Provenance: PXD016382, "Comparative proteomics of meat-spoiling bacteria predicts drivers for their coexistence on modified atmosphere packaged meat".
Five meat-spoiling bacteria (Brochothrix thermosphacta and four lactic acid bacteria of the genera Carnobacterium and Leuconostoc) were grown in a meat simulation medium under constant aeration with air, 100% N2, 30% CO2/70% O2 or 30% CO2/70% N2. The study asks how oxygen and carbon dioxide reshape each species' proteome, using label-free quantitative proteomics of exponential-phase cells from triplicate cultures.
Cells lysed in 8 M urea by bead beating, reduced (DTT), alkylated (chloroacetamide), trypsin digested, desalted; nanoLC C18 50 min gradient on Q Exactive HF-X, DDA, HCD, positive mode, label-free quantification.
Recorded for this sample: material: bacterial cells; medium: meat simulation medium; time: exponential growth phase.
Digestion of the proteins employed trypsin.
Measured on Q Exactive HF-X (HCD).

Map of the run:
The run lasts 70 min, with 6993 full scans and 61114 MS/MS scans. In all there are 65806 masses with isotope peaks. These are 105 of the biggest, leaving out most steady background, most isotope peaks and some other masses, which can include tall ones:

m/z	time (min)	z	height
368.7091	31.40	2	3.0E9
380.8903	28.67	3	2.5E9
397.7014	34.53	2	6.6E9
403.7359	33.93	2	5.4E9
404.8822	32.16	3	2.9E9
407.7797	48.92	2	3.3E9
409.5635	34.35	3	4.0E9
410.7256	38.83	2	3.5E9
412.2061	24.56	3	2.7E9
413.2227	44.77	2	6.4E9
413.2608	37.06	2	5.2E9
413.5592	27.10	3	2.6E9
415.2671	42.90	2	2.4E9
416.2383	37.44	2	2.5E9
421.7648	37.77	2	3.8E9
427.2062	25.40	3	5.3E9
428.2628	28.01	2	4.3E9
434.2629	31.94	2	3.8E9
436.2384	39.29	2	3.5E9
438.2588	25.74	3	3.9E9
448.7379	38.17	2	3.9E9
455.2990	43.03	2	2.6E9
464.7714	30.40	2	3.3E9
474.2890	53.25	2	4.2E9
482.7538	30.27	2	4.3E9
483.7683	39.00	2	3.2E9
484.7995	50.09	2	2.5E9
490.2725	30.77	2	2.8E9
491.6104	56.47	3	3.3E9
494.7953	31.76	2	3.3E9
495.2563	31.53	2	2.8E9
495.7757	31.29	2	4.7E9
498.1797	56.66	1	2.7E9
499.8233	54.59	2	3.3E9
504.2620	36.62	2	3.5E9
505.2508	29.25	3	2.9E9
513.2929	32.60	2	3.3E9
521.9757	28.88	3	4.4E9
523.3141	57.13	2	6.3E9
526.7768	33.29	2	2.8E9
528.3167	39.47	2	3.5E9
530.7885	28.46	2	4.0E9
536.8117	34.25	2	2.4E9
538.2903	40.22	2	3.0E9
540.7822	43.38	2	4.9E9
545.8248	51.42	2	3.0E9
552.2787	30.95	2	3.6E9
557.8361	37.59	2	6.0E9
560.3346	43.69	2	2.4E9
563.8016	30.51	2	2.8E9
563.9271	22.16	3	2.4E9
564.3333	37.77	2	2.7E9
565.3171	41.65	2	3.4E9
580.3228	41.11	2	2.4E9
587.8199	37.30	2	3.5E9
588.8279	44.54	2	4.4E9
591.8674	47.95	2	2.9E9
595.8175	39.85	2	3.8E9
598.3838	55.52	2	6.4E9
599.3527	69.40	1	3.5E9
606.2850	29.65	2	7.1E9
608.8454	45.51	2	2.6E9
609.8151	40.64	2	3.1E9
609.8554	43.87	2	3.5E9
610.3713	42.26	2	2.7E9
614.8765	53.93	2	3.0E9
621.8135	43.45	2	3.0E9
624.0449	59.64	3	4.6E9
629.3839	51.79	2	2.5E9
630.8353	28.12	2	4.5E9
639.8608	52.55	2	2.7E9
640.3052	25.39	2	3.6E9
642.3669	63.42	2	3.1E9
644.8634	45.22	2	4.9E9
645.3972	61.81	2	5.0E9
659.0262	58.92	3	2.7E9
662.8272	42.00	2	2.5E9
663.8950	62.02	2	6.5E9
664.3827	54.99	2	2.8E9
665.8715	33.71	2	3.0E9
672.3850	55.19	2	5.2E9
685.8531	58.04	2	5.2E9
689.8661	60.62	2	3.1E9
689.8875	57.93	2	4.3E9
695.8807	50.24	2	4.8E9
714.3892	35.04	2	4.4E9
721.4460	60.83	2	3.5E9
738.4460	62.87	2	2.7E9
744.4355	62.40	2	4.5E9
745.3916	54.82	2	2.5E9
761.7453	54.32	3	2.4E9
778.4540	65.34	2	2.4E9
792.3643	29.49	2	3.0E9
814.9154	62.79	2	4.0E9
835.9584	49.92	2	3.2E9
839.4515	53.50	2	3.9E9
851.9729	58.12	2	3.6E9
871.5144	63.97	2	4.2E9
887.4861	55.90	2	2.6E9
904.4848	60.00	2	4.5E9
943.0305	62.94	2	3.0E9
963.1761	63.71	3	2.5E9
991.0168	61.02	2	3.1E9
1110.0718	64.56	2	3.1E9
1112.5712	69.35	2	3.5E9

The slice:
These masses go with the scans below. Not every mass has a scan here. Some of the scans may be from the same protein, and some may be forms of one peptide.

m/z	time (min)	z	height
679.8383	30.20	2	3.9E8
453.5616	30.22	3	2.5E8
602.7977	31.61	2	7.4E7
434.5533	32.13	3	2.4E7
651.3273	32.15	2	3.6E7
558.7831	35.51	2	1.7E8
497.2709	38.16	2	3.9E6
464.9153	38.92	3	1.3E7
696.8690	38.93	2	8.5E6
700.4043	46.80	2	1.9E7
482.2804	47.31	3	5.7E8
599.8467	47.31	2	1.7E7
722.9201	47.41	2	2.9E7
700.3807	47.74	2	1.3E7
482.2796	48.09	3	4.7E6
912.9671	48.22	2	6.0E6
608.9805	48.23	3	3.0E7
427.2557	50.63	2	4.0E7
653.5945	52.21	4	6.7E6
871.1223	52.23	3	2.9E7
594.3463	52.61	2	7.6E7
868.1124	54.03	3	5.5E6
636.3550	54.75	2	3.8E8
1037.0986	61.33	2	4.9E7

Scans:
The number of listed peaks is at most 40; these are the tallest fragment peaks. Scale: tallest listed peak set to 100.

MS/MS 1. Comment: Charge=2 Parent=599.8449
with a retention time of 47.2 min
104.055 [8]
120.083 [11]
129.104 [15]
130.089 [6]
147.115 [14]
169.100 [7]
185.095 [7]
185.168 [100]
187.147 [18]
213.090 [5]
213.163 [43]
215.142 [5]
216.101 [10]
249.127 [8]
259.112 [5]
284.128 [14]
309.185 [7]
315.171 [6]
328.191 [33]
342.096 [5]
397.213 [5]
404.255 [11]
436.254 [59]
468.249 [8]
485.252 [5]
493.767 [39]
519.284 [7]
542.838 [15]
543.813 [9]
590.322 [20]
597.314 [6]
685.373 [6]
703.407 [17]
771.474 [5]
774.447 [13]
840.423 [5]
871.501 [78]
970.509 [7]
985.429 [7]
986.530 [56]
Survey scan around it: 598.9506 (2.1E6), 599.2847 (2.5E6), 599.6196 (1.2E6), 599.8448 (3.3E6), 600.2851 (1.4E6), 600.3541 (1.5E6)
Best match: LVDPALADKEK
Estimated probability: 99%
Ion assignments: 129.10 = y(1)-H2O, 130.09 = y(1)-NH3, 147.12 = y(1), 169.10 = int PA, 185.10 = int DP-CO, 185.17 = a(2), 213.09 = int DP, 213.16 = b(2), 284.13 = int DPA, 315.17 = int ADK, 328.19 = b(3), 397.21 = int DPAL, 404.26 = y(3), 436.25 = y(8)++, 468.25 = int PALAD, 485.25 = y(9)-NH3++, 493.77 = y(9)++, 519.28 = y(4), 590.32 = y(5), 703.41 = y(6), 774.45 = y(7), 871.50 = y(8), 986.53 = y(9)

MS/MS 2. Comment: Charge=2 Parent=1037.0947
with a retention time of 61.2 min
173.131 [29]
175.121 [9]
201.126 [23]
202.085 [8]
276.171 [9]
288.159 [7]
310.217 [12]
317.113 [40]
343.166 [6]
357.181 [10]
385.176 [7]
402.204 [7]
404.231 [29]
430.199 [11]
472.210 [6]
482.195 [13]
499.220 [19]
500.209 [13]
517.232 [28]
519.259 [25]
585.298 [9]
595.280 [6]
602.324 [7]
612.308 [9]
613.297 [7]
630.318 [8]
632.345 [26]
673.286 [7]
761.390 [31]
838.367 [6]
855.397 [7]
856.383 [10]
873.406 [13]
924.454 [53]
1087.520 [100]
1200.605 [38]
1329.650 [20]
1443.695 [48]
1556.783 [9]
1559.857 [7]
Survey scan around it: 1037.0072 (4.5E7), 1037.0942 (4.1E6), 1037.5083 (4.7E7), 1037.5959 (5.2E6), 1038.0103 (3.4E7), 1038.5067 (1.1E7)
Best match: ITLVSPQLLNAYAVAETAAK
Estimated probability: 60%
Ion assignments: 201.13 = y(2)-NH3, 310.22 = b(3)-H2O, 602.32 = y(12)-H2O++, 1559.86 = y(15)

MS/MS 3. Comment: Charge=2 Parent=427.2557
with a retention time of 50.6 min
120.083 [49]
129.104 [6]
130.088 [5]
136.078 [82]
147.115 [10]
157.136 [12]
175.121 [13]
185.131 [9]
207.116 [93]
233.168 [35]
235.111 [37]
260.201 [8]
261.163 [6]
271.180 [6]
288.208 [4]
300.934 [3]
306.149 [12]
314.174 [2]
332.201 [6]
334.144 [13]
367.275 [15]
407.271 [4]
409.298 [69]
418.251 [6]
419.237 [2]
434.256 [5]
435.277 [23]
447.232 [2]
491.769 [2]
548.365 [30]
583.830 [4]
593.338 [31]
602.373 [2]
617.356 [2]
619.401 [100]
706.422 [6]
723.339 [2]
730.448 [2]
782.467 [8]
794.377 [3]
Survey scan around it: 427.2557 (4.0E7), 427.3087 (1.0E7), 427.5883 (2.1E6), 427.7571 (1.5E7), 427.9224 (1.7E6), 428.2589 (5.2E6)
Best match: AYALFLR
Estimated probability: 99%
Ion assignments: 120.08 = Imm-F, 136.08 = Imm-Y, 157.14 = int AL-CO, 175.12 = y(1), 185.13 = int AL, 207.12 = a(2), 235.11 = b(2), 271.18 = y(2)-NH3, 288.21 = y(2), 306.15 = b(3), 332.20 = int ALF, 418.25 = parent-H2O++, 419.24 = b(4), 435.28 = y(3), 548.37 = y(4), 602.37 = y(5)-NH3, 619.40 = y(5), 782.47 = y(6)
Probably mixed in: FIGEFLK (2+), giving 147.12 = y(1), 260.20 = y(2), 261.16 = b(2), 407.27 = y(3), 447.23 = b(4), 593.34 = y(5), 706.42 = y(6)

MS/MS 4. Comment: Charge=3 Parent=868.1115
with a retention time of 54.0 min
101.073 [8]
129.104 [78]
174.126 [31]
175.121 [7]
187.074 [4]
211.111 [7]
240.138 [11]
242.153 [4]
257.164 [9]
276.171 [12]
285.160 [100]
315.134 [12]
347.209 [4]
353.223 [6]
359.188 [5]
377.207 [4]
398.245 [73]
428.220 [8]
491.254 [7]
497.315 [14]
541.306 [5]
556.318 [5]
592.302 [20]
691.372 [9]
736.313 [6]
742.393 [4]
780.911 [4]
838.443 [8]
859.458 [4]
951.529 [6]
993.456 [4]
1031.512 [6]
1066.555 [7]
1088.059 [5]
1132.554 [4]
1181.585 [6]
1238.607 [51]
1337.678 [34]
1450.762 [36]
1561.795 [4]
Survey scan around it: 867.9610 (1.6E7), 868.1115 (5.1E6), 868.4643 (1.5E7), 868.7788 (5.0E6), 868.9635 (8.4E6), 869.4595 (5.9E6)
Best match: DAQLLLEDIGGKENISAVTHC(triox)ATR
Estimated probability: 40%
Ion assignments: 101.07 = Imm-Q, 175.12 = y(1), 187.07 = b(2), 276.17 = y(2), 315.13 = b(3), 347.21 = y(3), 428.22 = b(4), 541.31 = b(5), 736.31 = y(6), 993.46 = y(9), 1031.51 = y(19)++, 1088.06 = y(20)++

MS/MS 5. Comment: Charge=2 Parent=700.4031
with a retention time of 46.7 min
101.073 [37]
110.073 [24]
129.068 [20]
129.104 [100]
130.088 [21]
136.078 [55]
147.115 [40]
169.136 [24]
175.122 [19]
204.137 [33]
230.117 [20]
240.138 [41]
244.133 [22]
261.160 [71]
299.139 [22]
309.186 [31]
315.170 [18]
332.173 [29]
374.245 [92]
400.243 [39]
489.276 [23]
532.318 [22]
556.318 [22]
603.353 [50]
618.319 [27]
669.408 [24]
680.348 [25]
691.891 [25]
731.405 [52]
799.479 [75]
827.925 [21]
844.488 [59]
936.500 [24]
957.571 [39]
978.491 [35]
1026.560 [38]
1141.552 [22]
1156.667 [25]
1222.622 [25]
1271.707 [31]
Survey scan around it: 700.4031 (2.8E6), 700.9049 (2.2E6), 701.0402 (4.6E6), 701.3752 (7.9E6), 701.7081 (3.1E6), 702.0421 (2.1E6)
Best match: KDAQLLLEDIGGK
Estimated probability: 99%
Ion assignments: 101.07 = Imm-Q, 129.10 = y(1)-H2O, 130.09 = y(1)-NH3, 147.12 = y(1), 204.14 = y(2), 244.13 = b(2), 261.16 = y(3), 315.17 = b(3), 374.25 = y(4), 489.28 = y(5), 556.32 = b(5), 618.32 = y(6), 669.41 = b(6), 691.89 = parent-NH3++, 731.41 = y(7), 844.49 = y(8), 957.57 = y(9), 1026.56 = b(9), 1156.67 = y(11), 1271.71 = y(12)
Probably mixed in: GATSLQAIHYEMPVASAQVK (3+), giving 129.07 = b(2), 230.12 = b(3), 532.32 = y(5), 603.35 = y(6), 799.48 = y(8)

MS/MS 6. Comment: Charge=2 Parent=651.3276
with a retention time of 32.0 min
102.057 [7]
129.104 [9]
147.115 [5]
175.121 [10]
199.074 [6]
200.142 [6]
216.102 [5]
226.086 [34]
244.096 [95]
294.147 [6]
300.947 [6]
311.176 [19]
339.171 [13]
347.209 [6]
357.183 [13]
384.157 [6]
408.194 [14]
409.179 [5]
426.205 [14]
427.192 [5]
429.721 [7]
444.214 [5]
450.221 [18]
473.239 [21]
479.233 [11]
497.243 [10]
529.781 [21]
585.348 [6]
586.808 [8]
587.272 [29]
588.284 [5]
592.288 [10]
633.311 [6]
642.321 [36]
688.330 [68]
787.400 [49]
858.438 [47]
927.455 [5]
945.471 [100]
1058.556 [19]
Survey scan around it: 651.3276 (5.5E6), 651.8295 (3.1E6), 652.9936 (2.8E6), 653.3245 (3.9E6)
Best match: ENISAVTHCATR
Estimated probability: 99%
Ion assignments: 102.06 = a(1), 175.12 = y(1), 216.10 = a(2), 226.09 = b(2)-H2O, 244.10 = b(2), 339.17 = b(3)-H2O, 347.21 = y(3), 357.18 = b(3), 426.21 = b(4)-H2O, 427.19 = b(4)-NH3, 429.72 = y(8)++, 444.21 = b(4), 450.22 = y(4), 473.24 = y(9)++, 497.24 = b(5)-H2O, 529.78 = y(10)++, 586.81 = y(11)++, 642.32 = parent-H2O++, 688.33 = y(6), 787.40 = y(7), 858.44 = y(8), 927.46 = y(9)-H2O, 945.47 = y(9), 1058.56 = y(10)

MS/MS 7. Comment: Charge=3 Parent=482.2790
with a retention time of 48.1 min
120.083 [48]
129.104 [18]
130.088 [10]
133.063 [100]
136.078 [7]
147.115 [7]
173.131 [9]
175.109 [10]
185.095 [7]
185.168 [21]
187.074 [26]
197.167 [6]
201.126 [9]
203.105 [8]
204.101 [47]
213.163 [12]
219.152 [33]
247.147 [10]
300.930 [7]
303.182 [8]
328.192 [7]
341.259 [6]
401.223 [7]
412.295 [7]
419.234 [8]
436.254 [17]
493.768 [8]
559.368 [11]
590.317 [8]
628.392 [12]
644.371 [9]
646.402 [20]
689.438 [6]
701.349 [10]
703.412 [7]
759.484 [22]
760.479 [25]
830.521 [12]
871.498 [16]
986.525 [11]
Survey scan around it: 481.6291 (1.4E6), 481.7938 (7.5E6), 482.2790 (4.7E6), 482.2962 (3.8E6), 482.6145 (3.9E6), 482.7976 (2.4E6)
Against scan 1, this peptide measures about 246.14 Da heavier. Shared peaks include that scan's y(1), y(5), y(6), y(8), y(8)++, y(9) and y(9)++.
Best match: FVLVDPALADKEK
Estimated probability: 99%
Ion assignments: 120.08 = Imm-F, 129.10 = y(1)-H2O, 130.09 = y(1)-NH3, 147.12 = y(1), 219.15 = a(2), 247.15 = b(2), 328.19 = int LVD, 436.25 = y(8)++, 493.77 = y(9)++, 590.32 = y(5), 703.41 = y(6), 871.50 = y(8), 986.53 = y(9)

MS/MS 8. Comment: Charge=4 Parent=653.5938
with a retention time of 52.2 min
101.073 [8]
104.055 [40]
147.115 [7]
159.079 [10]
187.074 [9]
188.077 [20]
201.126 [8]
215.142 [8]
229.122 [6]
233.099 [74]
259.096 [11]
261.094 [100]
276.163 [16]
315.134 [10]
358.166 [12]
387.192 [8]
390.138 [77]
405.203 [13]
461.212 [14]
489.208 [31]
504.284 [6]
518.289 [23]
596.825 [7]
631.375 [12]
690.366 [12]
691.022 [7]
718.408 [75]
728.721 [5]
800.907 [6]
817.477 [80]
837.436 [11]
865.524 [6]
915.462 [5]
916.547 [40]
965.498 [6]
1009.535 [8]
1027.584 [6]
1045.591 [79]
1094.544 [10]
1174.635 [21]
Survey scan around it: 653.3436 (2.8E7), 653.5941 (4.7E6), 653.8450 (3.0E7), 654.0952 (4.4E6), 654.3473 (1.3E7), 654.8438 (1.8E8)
Best match: DAQLLLEDIGGKENISAVTHC(cam)ATR
Estimated probability: 90%
Ion assignments: 101.07 = Imm-Q, 159.08 = a(2), 187.07 = b(2), 315.13 = b(3), 691.02 = y(19)+++, 728.72 = y(20)+++, 800.91 = y(15)++, 915.46 = y(8)

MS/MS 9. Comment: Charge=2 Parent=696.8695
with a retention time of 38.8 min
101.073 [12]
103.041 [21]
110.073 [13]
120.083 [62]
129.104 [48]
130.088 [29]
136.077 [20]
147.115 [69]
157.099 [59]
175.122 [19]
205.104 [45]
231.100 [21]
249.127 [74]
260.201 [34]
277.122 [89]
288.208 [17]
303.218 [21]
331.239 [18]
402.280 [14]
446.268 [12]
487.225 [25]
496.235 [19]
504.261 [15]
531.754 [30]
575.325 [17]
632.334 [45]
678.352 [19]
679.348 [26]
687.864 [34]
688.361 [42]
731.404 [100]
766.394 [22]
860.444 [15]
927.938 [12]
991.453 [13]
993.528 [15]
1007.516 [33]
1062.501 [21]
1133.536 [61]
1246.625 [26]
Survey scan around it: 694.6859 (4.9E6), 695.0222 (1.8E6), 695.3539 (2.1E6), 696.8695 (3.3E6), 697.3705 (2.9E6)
Best match: QDRFEESVAAIK
Estimated probability: 99%
Ion assignments: 101.07 = a(1), 120.08 = Imm-F, 129.10 = y(1)-H2O, 130.09 = y(1)-NH3, 147.12 = y(1), 260.20 = y(2), 331.24 = y(3), 402.28 = y(4), 487.23 = b(8)-H2O++, 496.24 = b(8)++, 531.75 = b(9)++, 575.33 = y(10)++, 687.86 = parent-H2O++, 688.36 = parent-NH3++, 991.45 = b(8), 1062.50 = b(9), 1133.54 = b(10), 1246.63 = b(11)

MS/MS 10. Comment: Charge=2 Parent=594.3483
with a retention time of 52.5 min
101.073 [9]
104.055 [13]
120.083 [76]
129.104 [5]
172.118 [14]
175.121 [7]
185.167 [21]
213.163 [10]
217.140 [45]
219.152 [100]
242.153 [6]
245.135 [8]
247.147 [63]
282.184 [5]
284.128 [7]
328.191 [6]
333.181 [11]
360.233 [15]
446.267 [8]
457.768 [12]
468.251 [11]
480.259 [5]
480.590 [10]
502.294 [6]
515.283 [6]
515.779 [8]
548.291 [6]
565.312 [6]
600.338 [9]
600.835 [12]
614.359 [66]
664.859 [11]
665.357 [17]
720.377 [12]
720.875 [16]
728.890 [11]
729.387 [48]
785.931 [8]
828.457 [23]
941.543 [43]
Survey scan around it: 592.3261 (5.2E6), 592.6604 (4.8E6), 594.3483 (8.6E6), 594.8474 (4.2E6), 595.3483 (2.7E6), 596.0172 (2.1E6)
Compared with scan 7, the neutral mass is about 257.13 Da lighter. Shared peaks include that scan's b(2). Moved by the same mass: that scan's y(5) to 333.18 (y(3) here), y(6) to 446.27 (y(4) here), y(8) to 614.36 (y(6) here), y(9) to 729.39 (y(7) here).
Best match: FVLVDPALADK
Estimated probability: 99%
Ion assignments: 120.08 = Imm-F, 129.10 = y(1)-H2O, 185.17 = int VL-CO, 213.16 = int VL, 219.15 = a(2), 247.15 = b(2), 282.18 = int PAL, 284.13 = int DPA, 328.19 = int LVD, 333.18 = y(3), 360.23 = b(3), 446.27 = y(4), 468.25 = int PALAD, 614.36 = y(6), 729.39 = y(7), 828.46 = y(8), 941.54 = y(9)

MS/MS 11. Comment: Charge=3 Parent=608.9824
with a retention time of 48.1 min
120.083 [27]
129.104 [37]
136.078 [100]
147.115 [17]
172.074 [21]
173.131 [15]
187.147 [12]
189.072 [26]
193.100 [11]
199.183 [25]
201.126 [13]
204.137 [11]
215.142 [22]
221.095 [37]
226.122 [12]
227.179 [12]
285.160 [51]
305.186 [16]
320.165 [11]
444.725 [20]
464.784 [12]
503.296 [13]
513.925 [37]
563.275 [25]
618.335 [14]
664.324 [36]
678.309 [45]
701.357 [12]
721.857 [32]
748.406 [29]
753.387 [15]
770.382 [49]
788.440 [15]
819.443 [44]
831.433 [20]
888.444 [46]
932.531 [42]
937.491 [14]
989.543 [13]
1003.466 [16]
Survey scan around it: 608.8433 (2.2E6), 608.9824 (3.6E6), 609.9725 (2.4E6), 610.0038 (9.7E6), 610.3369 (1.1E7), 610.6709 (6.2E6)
Best match: YGVFNKLDPIDEETGK
Estimated probability: 99%
Ion assignments: 120.08 = Imm-F, 129.10 = y(1)-H2O, 136.08 = Imm-Y, 147.12 = y(1), 193.10 = a(2), 204.14 = y(2), 221.10 = b(2), 305.19 = y(3), 320.17 = b(3), 444.73 = y(8)++, 563.28 = y(5), 678.31 = y(6), 753.39 = y(13)++, 831.43 = y(15)++, 888.44 = y(8), 937.49 = b(8), 1003.47 = y(9)
Probably mixed in: NGLLASLNSTAR (2+), giving 172.07 = b(2), 285.16 = b(3), 748.41 = y(7), 819.44 = y(8), 932.53 = y(9)

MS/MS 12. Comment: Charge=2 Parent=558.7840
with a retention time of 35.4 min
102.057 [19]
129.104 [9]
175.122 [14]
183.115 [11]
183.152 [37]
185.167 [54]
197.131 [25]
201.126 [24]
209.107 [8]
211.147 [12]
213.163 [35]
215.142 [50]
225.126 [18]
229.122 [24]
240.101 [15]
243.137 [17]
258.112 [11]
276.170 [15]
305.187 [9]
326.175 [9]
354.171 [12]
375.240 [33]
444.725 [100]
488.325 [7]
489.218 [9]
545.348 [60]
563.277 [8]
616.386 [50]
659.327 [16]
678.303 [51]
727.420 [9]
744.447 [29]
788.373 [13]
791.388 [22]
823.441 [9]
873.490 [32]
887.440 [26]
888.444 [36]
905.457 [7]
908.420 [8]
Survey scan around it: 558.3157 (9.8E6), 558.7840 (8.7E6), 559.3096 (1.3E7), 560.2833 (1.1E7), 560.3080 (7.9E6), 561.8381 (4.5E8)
Against scan 11, the neutral mass is about 708.37 Da lighter. Shared peaks include scan 11's y(3), y(5), y(6), y(8) and y(8)++. Moved by the same mass: scan 11's b(8) to 229.12 (b(2) here).
Best match: LDPIDEETGK
Estimated probability: 99%
Ion assignments: 102.06 = Imm-E, 129.10 = y(1)-H2O, 201.13 = a(2), 229.12 = b(2), 305.19 = y(3), 326.18 = b(3), 444.73 = y(8)++, 563.28 = y(5), 678.30 = y(6), 791.39 = y(7), 888.44 = y(8)
Probably mixed in: ELEQAGIVTR (2+), giving 175.12 = y(1), 243.14 = b(2), 276.17 = y(2), 375.24 = y(3), 488.33 = y(4), 545.35 = y(5), 616.39 = y(6), 744.45 = y(7), 873.49 = y(8)

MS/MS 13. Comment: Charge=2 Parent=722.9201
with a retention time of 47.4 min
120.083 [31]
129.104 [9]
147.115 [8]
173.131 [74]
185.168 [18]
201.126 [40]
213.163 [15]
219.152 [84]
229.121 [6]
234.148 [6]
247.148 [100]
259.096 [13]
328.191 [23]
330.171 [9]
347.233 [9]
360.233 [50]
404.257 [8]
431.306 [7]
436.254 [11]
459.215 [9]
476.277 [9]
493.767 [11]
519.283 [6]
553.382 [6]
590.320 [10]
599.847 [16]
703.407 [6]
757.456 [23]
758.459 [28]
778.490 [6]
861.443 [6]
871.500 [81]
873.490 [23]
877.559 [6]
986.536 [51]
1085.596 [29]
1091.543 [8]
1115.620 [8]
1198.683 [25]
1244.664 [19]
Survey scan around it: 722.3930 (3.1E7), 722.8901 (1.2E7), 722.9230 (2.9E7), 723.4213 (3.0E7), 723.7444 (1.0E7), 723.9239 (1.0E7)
The same neutral mass as scan 7, in a different charge state. The peaks in common include scan 7's b(2), y(1), y(5), y(6), y(8), y(8)++, y(9) and y(9)++.
Best match: FVLVDPALADKEK
Estimated probability: 99%
Ion assignments: 120.08 = Imm-F, 129.10 = y(1)-H2O, 147.12 = y(1), 185.17 = int VL-CO, 213.16 = int VL, 219.15 = a(2), 247.15 = b(2), 328.19 = int LVD, 360.23 = b(3), 404.26 = y(3), 436.25 = y(8)++, 493.77 = y(9)++, 519.28 = y(4), 590.32 = y(5), 599.85 = y(11)++, 703.41 = y(6), 871.50 = y(8), 986.54 = y(9), 1085.60 = y(10), 1198.68 = y(11)
Probably mixed in: KPITIPAGVTVTENGNDITVK (3+), giving 347.23 = y(3), 553.38 = b(5), 778.49 = b(8), 877.56 = b(9)

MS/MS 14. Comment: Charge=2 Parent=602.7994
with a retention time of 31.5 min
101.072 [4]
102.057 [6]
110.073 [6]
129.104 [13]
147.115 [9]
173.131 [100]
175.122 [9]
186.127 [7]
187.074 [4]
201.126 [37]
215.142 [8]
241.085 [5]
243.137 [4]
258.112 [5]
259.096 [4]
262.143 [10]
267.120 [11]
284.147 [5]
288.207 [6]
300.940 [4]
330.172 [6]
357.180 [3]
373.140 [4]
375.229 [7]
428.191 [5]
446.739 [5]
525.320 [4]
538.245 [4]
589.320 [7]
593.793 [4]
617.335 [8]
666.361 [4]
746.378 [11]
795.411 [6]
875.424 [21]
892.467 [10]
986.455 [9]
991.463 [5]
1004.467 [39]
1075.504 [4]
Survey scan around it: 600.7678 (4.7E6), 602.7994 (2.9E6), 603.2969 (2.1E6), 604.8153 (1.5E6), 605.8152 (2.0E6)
Best match: SLEEENQLDK
Estimated probability: 99%
Ion assignments: 101.07 = Imm-Q, 102.06 = Imm-E, 129.10 = y(1)-H2O, 147.12 = y(1), 173.13 = a(2), 201.13 = b(2), 215.14 = int LE-CO, 241.09 = int EE-H2O, 243.14 = int LE, 259.10 = int EE, 262.14 = y(2), 330.17 = b(3), 357.18 = int QLD, 373.14 = int EEN, 375.23 = y(3), 593.79 = parent-H2O++, 617.34 = y(5), 746.38 = y(6), 875.42 = y(7), 986.46 = y(8)-H2O, 1004.47 = y(8)

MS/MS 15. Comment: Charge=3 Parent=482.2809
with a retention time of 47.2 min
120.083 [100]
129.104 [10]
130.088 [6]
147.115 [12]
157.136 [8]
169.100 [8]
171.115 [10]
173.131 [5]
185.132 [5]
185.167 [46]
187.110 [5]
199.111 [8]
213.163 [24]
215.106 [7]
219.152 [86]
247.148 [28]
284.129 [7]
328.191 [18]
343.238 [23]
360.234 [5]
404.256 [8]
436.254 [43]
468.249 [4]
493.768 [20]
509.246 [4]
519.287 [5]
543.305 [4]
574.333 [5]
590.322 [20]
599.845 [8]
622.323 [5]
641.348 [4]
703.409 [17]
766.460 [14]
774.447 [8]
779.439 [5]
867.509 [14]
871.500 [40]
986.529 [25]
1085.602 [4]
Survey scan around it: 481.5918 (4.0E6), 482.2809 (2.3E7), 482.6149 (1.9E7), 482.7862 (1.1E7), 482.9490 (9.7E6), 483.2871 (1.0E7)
The same neutral mass as scan 13, in a different charge state and at about the same time. Recurring here: scan 13's y(5), y(6), y(8), y(8)++, y(9), y(9)++, y(10) and y(11)++.
Best match: FVLVDPALADKEK
Estimated probability: 99%
Ion assignments: 120.08 = Imm-F, 129.10 = y(1)-H2O, 130.09 = y(1)-NH3, 147.12 = y(1), 157.14 = int AL-CO, 169.10 = int PA, 185.13 = int AL, 185.17 = int VL-CO, 187.11 = int VD-CO, 213.16 = int VL, 215.11 = int VD, 219.15 = a(2), 247.15 = b(2), 284.13 = int DPA, 328.19 = int LVD, 360.23 = b(3), 404.26 = y(3), 436.25 = y(8)++, 468.25 = int PALAD, 493.77 = y(9)++, 519.29 = y(4), 543.31 = y(10)++, 574.33 = b(5), 590.32 = y(5), 599.85 = y(11)++, 641.35 = b(12)-NH3++, 703.41 = y(6), 774.45 = y(7), 871.50 = y(8), 986.53 = y(9), 1085.60 = y(10)

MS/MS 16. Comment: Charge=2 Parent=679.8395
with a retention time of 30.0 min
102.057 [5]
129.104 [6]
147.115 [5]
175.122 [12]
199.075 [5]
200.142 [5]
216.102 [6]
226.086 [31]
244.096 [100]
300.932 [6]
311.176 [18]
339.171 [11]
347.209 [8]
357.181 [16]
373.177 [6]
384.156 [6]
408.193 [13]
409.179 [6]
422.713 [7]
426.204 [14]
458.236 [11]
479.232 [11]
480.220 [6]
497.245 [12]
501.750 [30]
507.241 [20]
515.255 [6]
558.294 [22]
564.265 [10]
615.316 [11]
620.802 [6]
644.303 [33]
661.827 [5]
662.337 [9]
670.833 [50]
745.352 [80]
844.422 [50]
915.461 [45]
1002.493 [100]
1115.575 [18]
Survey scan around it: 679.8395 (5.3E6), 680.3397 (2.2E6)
Relative to scan 6, this peptide measures about 57.02 Da heavier. Recurring here: that scan's b(2), b(3), y(1) and y(3). Shifted by that mass, divided by the ion's charge: that scan's y(4) to 507.24, y(6) to 745.35, y(7) to 844.42, y(8) to 915.46, y(8)++ to 458.24.
Best match: ENISAVTHC(cam)ATR
Estimated probability: 99%
Ion assignments: 102.06 = a(1), 175.12 = y(1), 216.10 = a(2), 226.09 = b(2)-H2O, 244.10 = b(2), 339.17 = b(3)-H2O, 347.21 = y(3), 357.18 = b(3), 373.18 = y(6)++, 422.71 = y(7)++, 426.20 = b(4)-H2O, 458.24 = y(8)++, 497.25 = b(5)-H2O, 501.75 = y(9)++, 507.24 = y(4), 515.26 = b(5), 558.29 = y(10)++, 615.32 = y(11)++, 644.30 = y(5), 670.83 = parent-H2O++, 745.35 = y(6), 844.42 = y(7), 915.46 = y(8), 1002.49 = y(9), 1115.58 = y(10)

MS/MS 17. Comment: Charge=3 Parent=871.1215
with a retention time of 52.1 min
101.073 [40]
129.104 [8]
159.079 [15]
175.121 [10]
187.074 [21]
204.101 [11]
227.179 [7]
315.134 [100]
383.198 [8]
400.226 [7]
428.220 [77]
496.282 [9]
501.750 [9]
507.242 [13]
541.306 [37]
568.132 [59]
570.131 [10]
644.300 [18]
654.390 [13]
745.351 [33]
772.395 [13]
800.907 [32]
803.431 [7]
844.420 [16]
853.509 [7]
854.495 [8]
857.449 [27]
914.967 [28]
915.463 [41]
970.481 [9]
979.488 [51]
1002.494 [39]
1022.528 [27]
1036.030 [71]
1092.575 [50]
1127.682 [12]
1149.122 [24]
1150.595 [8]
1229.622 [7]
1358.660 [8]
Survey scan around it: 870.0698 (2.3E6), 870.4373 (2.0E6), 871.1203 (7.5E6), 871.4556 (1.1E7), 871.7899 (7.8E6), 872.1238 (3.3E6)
Same neutral mass as scan 8, at another charge and at about the same time. Shared peaks include that scan's b(2), b(3), y(8) and y(15)++.
Best match: DAQLLLEDIGGKENISAVTHC(cam)ATR
Estimated probability: 99%
Ion assignments: 101.07 = Imm-Q, 159.08 = a(2), 175.12 = y(1), 187.07 = b(2), 227.18 = int LL, 315.13 = b(3), 400.23 = a(4), 428.22 = b(4), 501.75 = y(9)++, 507.24 = y(4), 541.31 = b(5), 644.30 = y(5), 654.39 = b(6), 745.35 = y(6), 772.40 = y(14)++, 800.91 = y(15)++, 844.42 = y(7), 857.45 = y(16)++, 914.97 = y(17)++, 915.46 = y(8), 970.48 = y(18)-H2O++, 979.49 = y(18)++, 1002.49 = y(9), 1036.03 = y(19)++, 1092.58 = y(20)++, 1149.12 = y(21)++, 1229.62 = y(11), 1358.66 = y(12)

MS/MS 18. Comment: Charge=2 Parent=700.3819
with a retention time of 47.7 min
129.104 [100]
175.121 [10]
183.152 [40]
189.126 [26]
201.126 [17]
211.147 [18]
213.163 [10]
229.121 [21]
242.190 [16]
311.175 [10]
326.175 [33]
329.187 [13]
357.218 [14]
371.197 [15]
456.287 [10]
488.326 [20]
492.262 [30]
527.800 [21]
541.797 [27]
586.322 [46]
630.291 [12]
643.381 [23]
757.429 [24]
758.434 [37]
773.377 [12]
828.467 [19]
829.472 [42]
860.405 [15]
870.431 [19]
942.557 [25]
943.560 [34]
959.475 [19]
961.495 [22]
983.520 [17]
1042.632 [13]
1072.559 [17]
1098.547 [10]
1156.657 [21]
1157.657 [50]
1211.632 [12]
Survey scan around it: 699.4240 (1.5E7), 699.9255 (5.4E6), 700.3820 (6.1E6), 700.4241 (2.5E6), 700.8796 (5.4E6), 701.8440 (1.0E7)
Compared with scan 12, this peptide measures about 283.20 Da heavier. The peaks in common include scan 12's b(2) and b(3). Shifted by that mass, divided by the ion's charge: scan 12's y(6) to 961.50 (y(9) here), y(8)++ to 586.32 (y(11)++ here).
Best match: LDPIDEETGKIVA
Estimated probability: 90%
Ion assignments: 189.13 = y(2), 201.13 = a(2), 229.12 = b(2), 326.18 = b(3), 586.32 = y(11)++, 961.50 = y(9), 1098.55 = b(10), 1211.63 = b(11)

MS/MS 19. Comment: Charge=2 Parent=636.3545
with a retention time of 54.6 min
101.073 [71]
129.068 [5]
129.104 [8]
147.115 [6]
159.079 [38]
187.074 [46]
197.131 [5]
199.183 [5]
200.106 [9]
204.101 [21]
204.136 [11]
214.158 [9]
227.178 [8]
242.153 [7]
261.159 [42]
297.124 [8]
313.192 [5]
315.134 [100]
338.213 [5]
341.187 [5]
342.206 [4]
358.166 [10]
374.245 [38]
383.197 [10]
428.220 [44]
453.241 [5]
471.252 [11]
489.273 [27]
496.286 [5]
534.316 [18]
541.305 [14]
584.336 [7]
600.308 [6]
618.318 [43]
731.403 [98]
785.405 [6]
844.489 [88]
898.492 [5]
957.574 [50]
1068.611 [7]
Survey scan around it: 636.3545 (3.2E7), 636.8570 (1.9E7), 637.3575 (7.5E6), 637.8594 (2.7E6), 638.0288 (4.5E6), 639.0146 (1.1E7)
Relative to scan 5, the neutral mass is about 128.10 Da lighter. Shared peaks include scan 5's y(2), y(3), y(4), y(5), y(6), y(7), y(8) and y(9). Moved by the same mass: scan 5's b(3) to 187.07 (b(2) here), b(5) to 428.22 (b(4) here), b(6) to 541.31 (b(5) here).
Best match: DAQLLLEDIGGK
Estimated probability: 99%
Ion assignments: 101.07 = Imm-Q, 129.10 = y(1)-H2O, 147.12 = y(1), 159.08 = a(2), 187.07 = b(2), 199.18 = int LL-CO, 200.11 = int AQ, 204.14 = y(2), 214.16 = int QL-CO, 227.18 = int LL, 242.15 = int QL, 261.16 = y(3), 297.12 = b(3)-H2O, 313.19 = int AQL, 315.13 = b(3), 358.17 = int LED, 374.25 = y(4), 428.22 = b(4), 471.25 = int LLED, 489.27 = y(5), 534.32 = y(10)-H2O++, 541.31 = b(5), 600.31 = y(6)-H2O, 618.32 = y(6), 731.40 = y(7), 844.49 = y(8), 957.57 = y(9), 1068.61 = y(10)-NH3

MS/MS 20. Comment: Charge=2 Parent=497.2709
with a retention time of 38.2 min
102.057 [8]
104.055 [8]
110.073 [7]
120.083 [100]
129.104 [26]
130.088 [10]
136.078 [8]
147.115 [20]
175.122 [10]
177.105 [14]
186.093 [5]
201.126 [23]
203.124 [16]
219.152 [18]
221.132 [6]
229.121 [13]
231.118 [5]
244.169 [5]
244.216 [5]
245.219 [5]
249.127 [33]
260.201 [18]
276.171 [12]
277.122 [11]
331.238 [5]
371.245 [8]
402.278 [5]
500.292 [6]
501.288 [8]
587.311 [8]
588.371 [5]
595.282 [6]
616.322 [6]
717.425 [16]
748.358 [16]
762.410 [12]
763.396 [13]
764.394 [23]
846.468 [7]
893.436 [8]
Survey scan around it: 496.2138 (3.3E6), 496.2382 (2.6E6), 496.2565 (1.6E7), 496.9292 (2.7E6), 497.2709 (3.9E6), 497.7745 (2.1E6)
Against scan 9, the neutral mass is about 399.20 Da lighter. The peaks in common include that scan's y(1), y(2), y(3) and y(4).
Best match: FEESVAAIK
Estimated probability: 90%
Ion assignments: 102.06 = Imm-E, 120.08 = Imm-F, 129.10 = y(1)-H2O, 130.09 = y(1)-NH3, 147.12 = y(1), 249.13 = a(2), 260.20 = y(2), 277.12 = b(2), 331.24 = y(3), 402.28 = y(4), 717.43 = y(7), 846.47 = y(8)

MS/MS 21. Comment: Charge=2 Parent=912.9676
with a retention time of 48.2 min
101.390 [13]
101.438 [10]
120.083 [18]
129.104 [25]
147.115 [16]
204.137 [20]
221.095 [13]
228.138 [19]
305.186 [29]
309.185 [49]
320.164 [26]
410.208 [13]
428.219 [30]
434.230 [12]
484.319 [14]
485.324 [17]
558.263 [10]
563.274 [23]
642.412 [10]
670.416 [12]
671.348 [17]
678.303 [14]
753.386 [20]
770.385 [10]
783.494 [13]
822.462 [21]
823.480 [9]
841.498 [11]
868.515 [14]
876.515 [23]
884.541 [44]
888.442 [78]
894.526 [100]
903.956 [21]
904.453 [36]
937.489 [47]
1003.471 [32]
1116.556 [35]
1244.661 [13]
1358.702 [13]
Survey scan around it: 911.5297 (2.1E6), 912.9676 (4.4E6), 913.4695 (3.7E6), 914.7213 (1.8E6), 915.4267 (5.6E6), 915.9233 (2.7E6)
The same neutral mass as scan 11, at another charge and at about the same time. The peaks in common include scan 11's y(1), y(2), y(3), y(5), y(6), y(8), y(9) and y(13)++.
Best match: YGVFNKLDPIDEETGK
Estimated probability: 99%
Ion assignments: 120.08 = Imm-F, 129.10 = y(1)-H2O, 147.12 = y(1), 204.14 = y(2), 221.10 = b(2), 305.19 = y(3), 320.16 = b(3), 434.23 = y(4), 563.27 = y(5), 678.30 = y(6), 753.39 = y(13)++, 822.46 = b(7), 888.44 = y(8), 903.96 = parent-H2O++, 904.45 = parent-NH3++, 937.49 = b(8), 1003.47 = y(9), 1116.56 = y(10), 1244.66 = y(11), 1358.70 = y(12)

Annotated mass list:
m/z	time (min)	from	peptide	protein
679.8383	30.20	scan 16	ENISAVTHC(cam)ATR	PTS trehalose transporter subunit IIBC (A0A2R8A4Q4)
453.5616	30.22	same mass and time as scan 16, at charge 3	ENISAVTHC(cam)ATR	PTS trehalose transporter subunit IIBC (A0A2R8A4Q4)
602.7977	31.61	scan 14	SLEEENQLDK	Tetratricopeptide repeat protein (A0A5F0MC66)
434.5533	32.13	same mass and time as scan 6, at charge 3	ENISAVTHCATR	PTS trehalose transporter subunit IIBC (A0A2R8A4Q4)
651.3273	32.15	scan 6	ENISAVTHCATR	PTS trehalose transporter subunit IIBC (A0A2R8A4Q4)
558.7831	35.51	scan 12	LDPIDEETGK	PTS trehalose transporter subunit IIBC (A0A2R8A4Q4)
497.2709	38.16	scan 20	FEESVAAIK	Tetratricopeptide repeat protein (A0A5F0MC66)
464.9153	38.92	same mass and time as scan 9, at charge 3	QDRFEESVAAIK	Tetratricopeptide repeat protein (A0A5F0MC66)
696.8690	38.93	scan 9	QDRFEESVAAIK	Tetratricopeptide repeat protein (A0A5F0MC66)
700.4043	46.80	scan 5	KDAQLLLEDIGGK	PTS trehalose transporter subunit IIBC (A0A2R8A4Q4)
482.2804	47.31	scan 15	FVLVDPALADKEK	PTS trehalose transporter subunit IIBC (A0A2R8A4Q4)
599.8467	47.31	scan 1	LVDPALADKEK	PTS trehalose transporter subunit IIBC (A0A2R8A4Q4)
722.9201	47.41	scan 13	FVLVDPALADKEK	PTS trehalose transporter subunit IIBC (A0A2R8A4Q4)
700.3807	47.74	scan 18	LDPIDEETGKIVA	PTS trehalose transporter subunit IIBC (A0A2R8A4Q4)
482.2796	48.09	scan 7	FVLVDPALADKEK	PTS trehalose transporter subunit IIBC (A0A2R8A4Q4)
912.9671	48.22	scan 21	YGVFNKLDPIDEETGK	PTS trehalose transporter subunit IIBC (A0A2R8A4Q4)
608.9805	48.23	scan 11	YGVFNKLDPIDEETGK	PTS trehalose transporter subunit IIBC (A0A2R8A4Q4)
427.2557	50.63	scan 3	AYALFLR	Tetratricopeptide repeat protein (A0A5F0MC66)
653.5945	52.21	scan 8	DAQLLLEDIGGKENISAVTHC(cam)ATR	PTS trehalose transporter subunit IIBC (A0A2R8A4Q4)
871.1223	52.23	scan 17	DAQLLLEDIGGKENISAVTHC(cam)ATR	PTS trehalose transporter subunit IIBC (A0A2R8A4Q4)
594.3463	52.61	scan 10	FVLVDPALADK	PTS trehalose transporter subunit IIBC (A0A2R8A4Q4)
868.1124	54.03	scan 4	DAQLLLEDIGGKENISAVTHC(triox)ATR (only a guess)	PTS trehalose transporter subunit IIBC (A0A2R8A4Q4), if the peptide is right
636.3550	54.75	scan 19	DAQLLLEDIGGK	PTS trehalose transporter subunit IIBC (A0A2R8A4Q4)
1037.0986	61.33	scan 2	ITLVSPQLLNAYAVAETAAK (uncertain)	PTS trehalose transporter subunit IIBC (A0A2R8A4Q4), if the peptide is right

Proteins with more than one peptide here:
- Scans 1, 5, 6, 7, 8, 10, 11, 12, 13, 15, 16, 17, 18, 19 and 21: 10 peptides of PTS trehalose transporter subunit IIBC (CKN69_02425, A0A2R8A4Q4). These scans cover residues 6-30, 33-45 and 467-485 of its 485 residues. Scans 2 and 4 may belong here too.
- Scans 3, 9, 14 and 20: 4 peptides of Tetratricopeptide repeat protein (CKN69_10445, A0A5F0MC66). These scans cover residues 247-256, 319-330 and 379-385 of its 421 residues.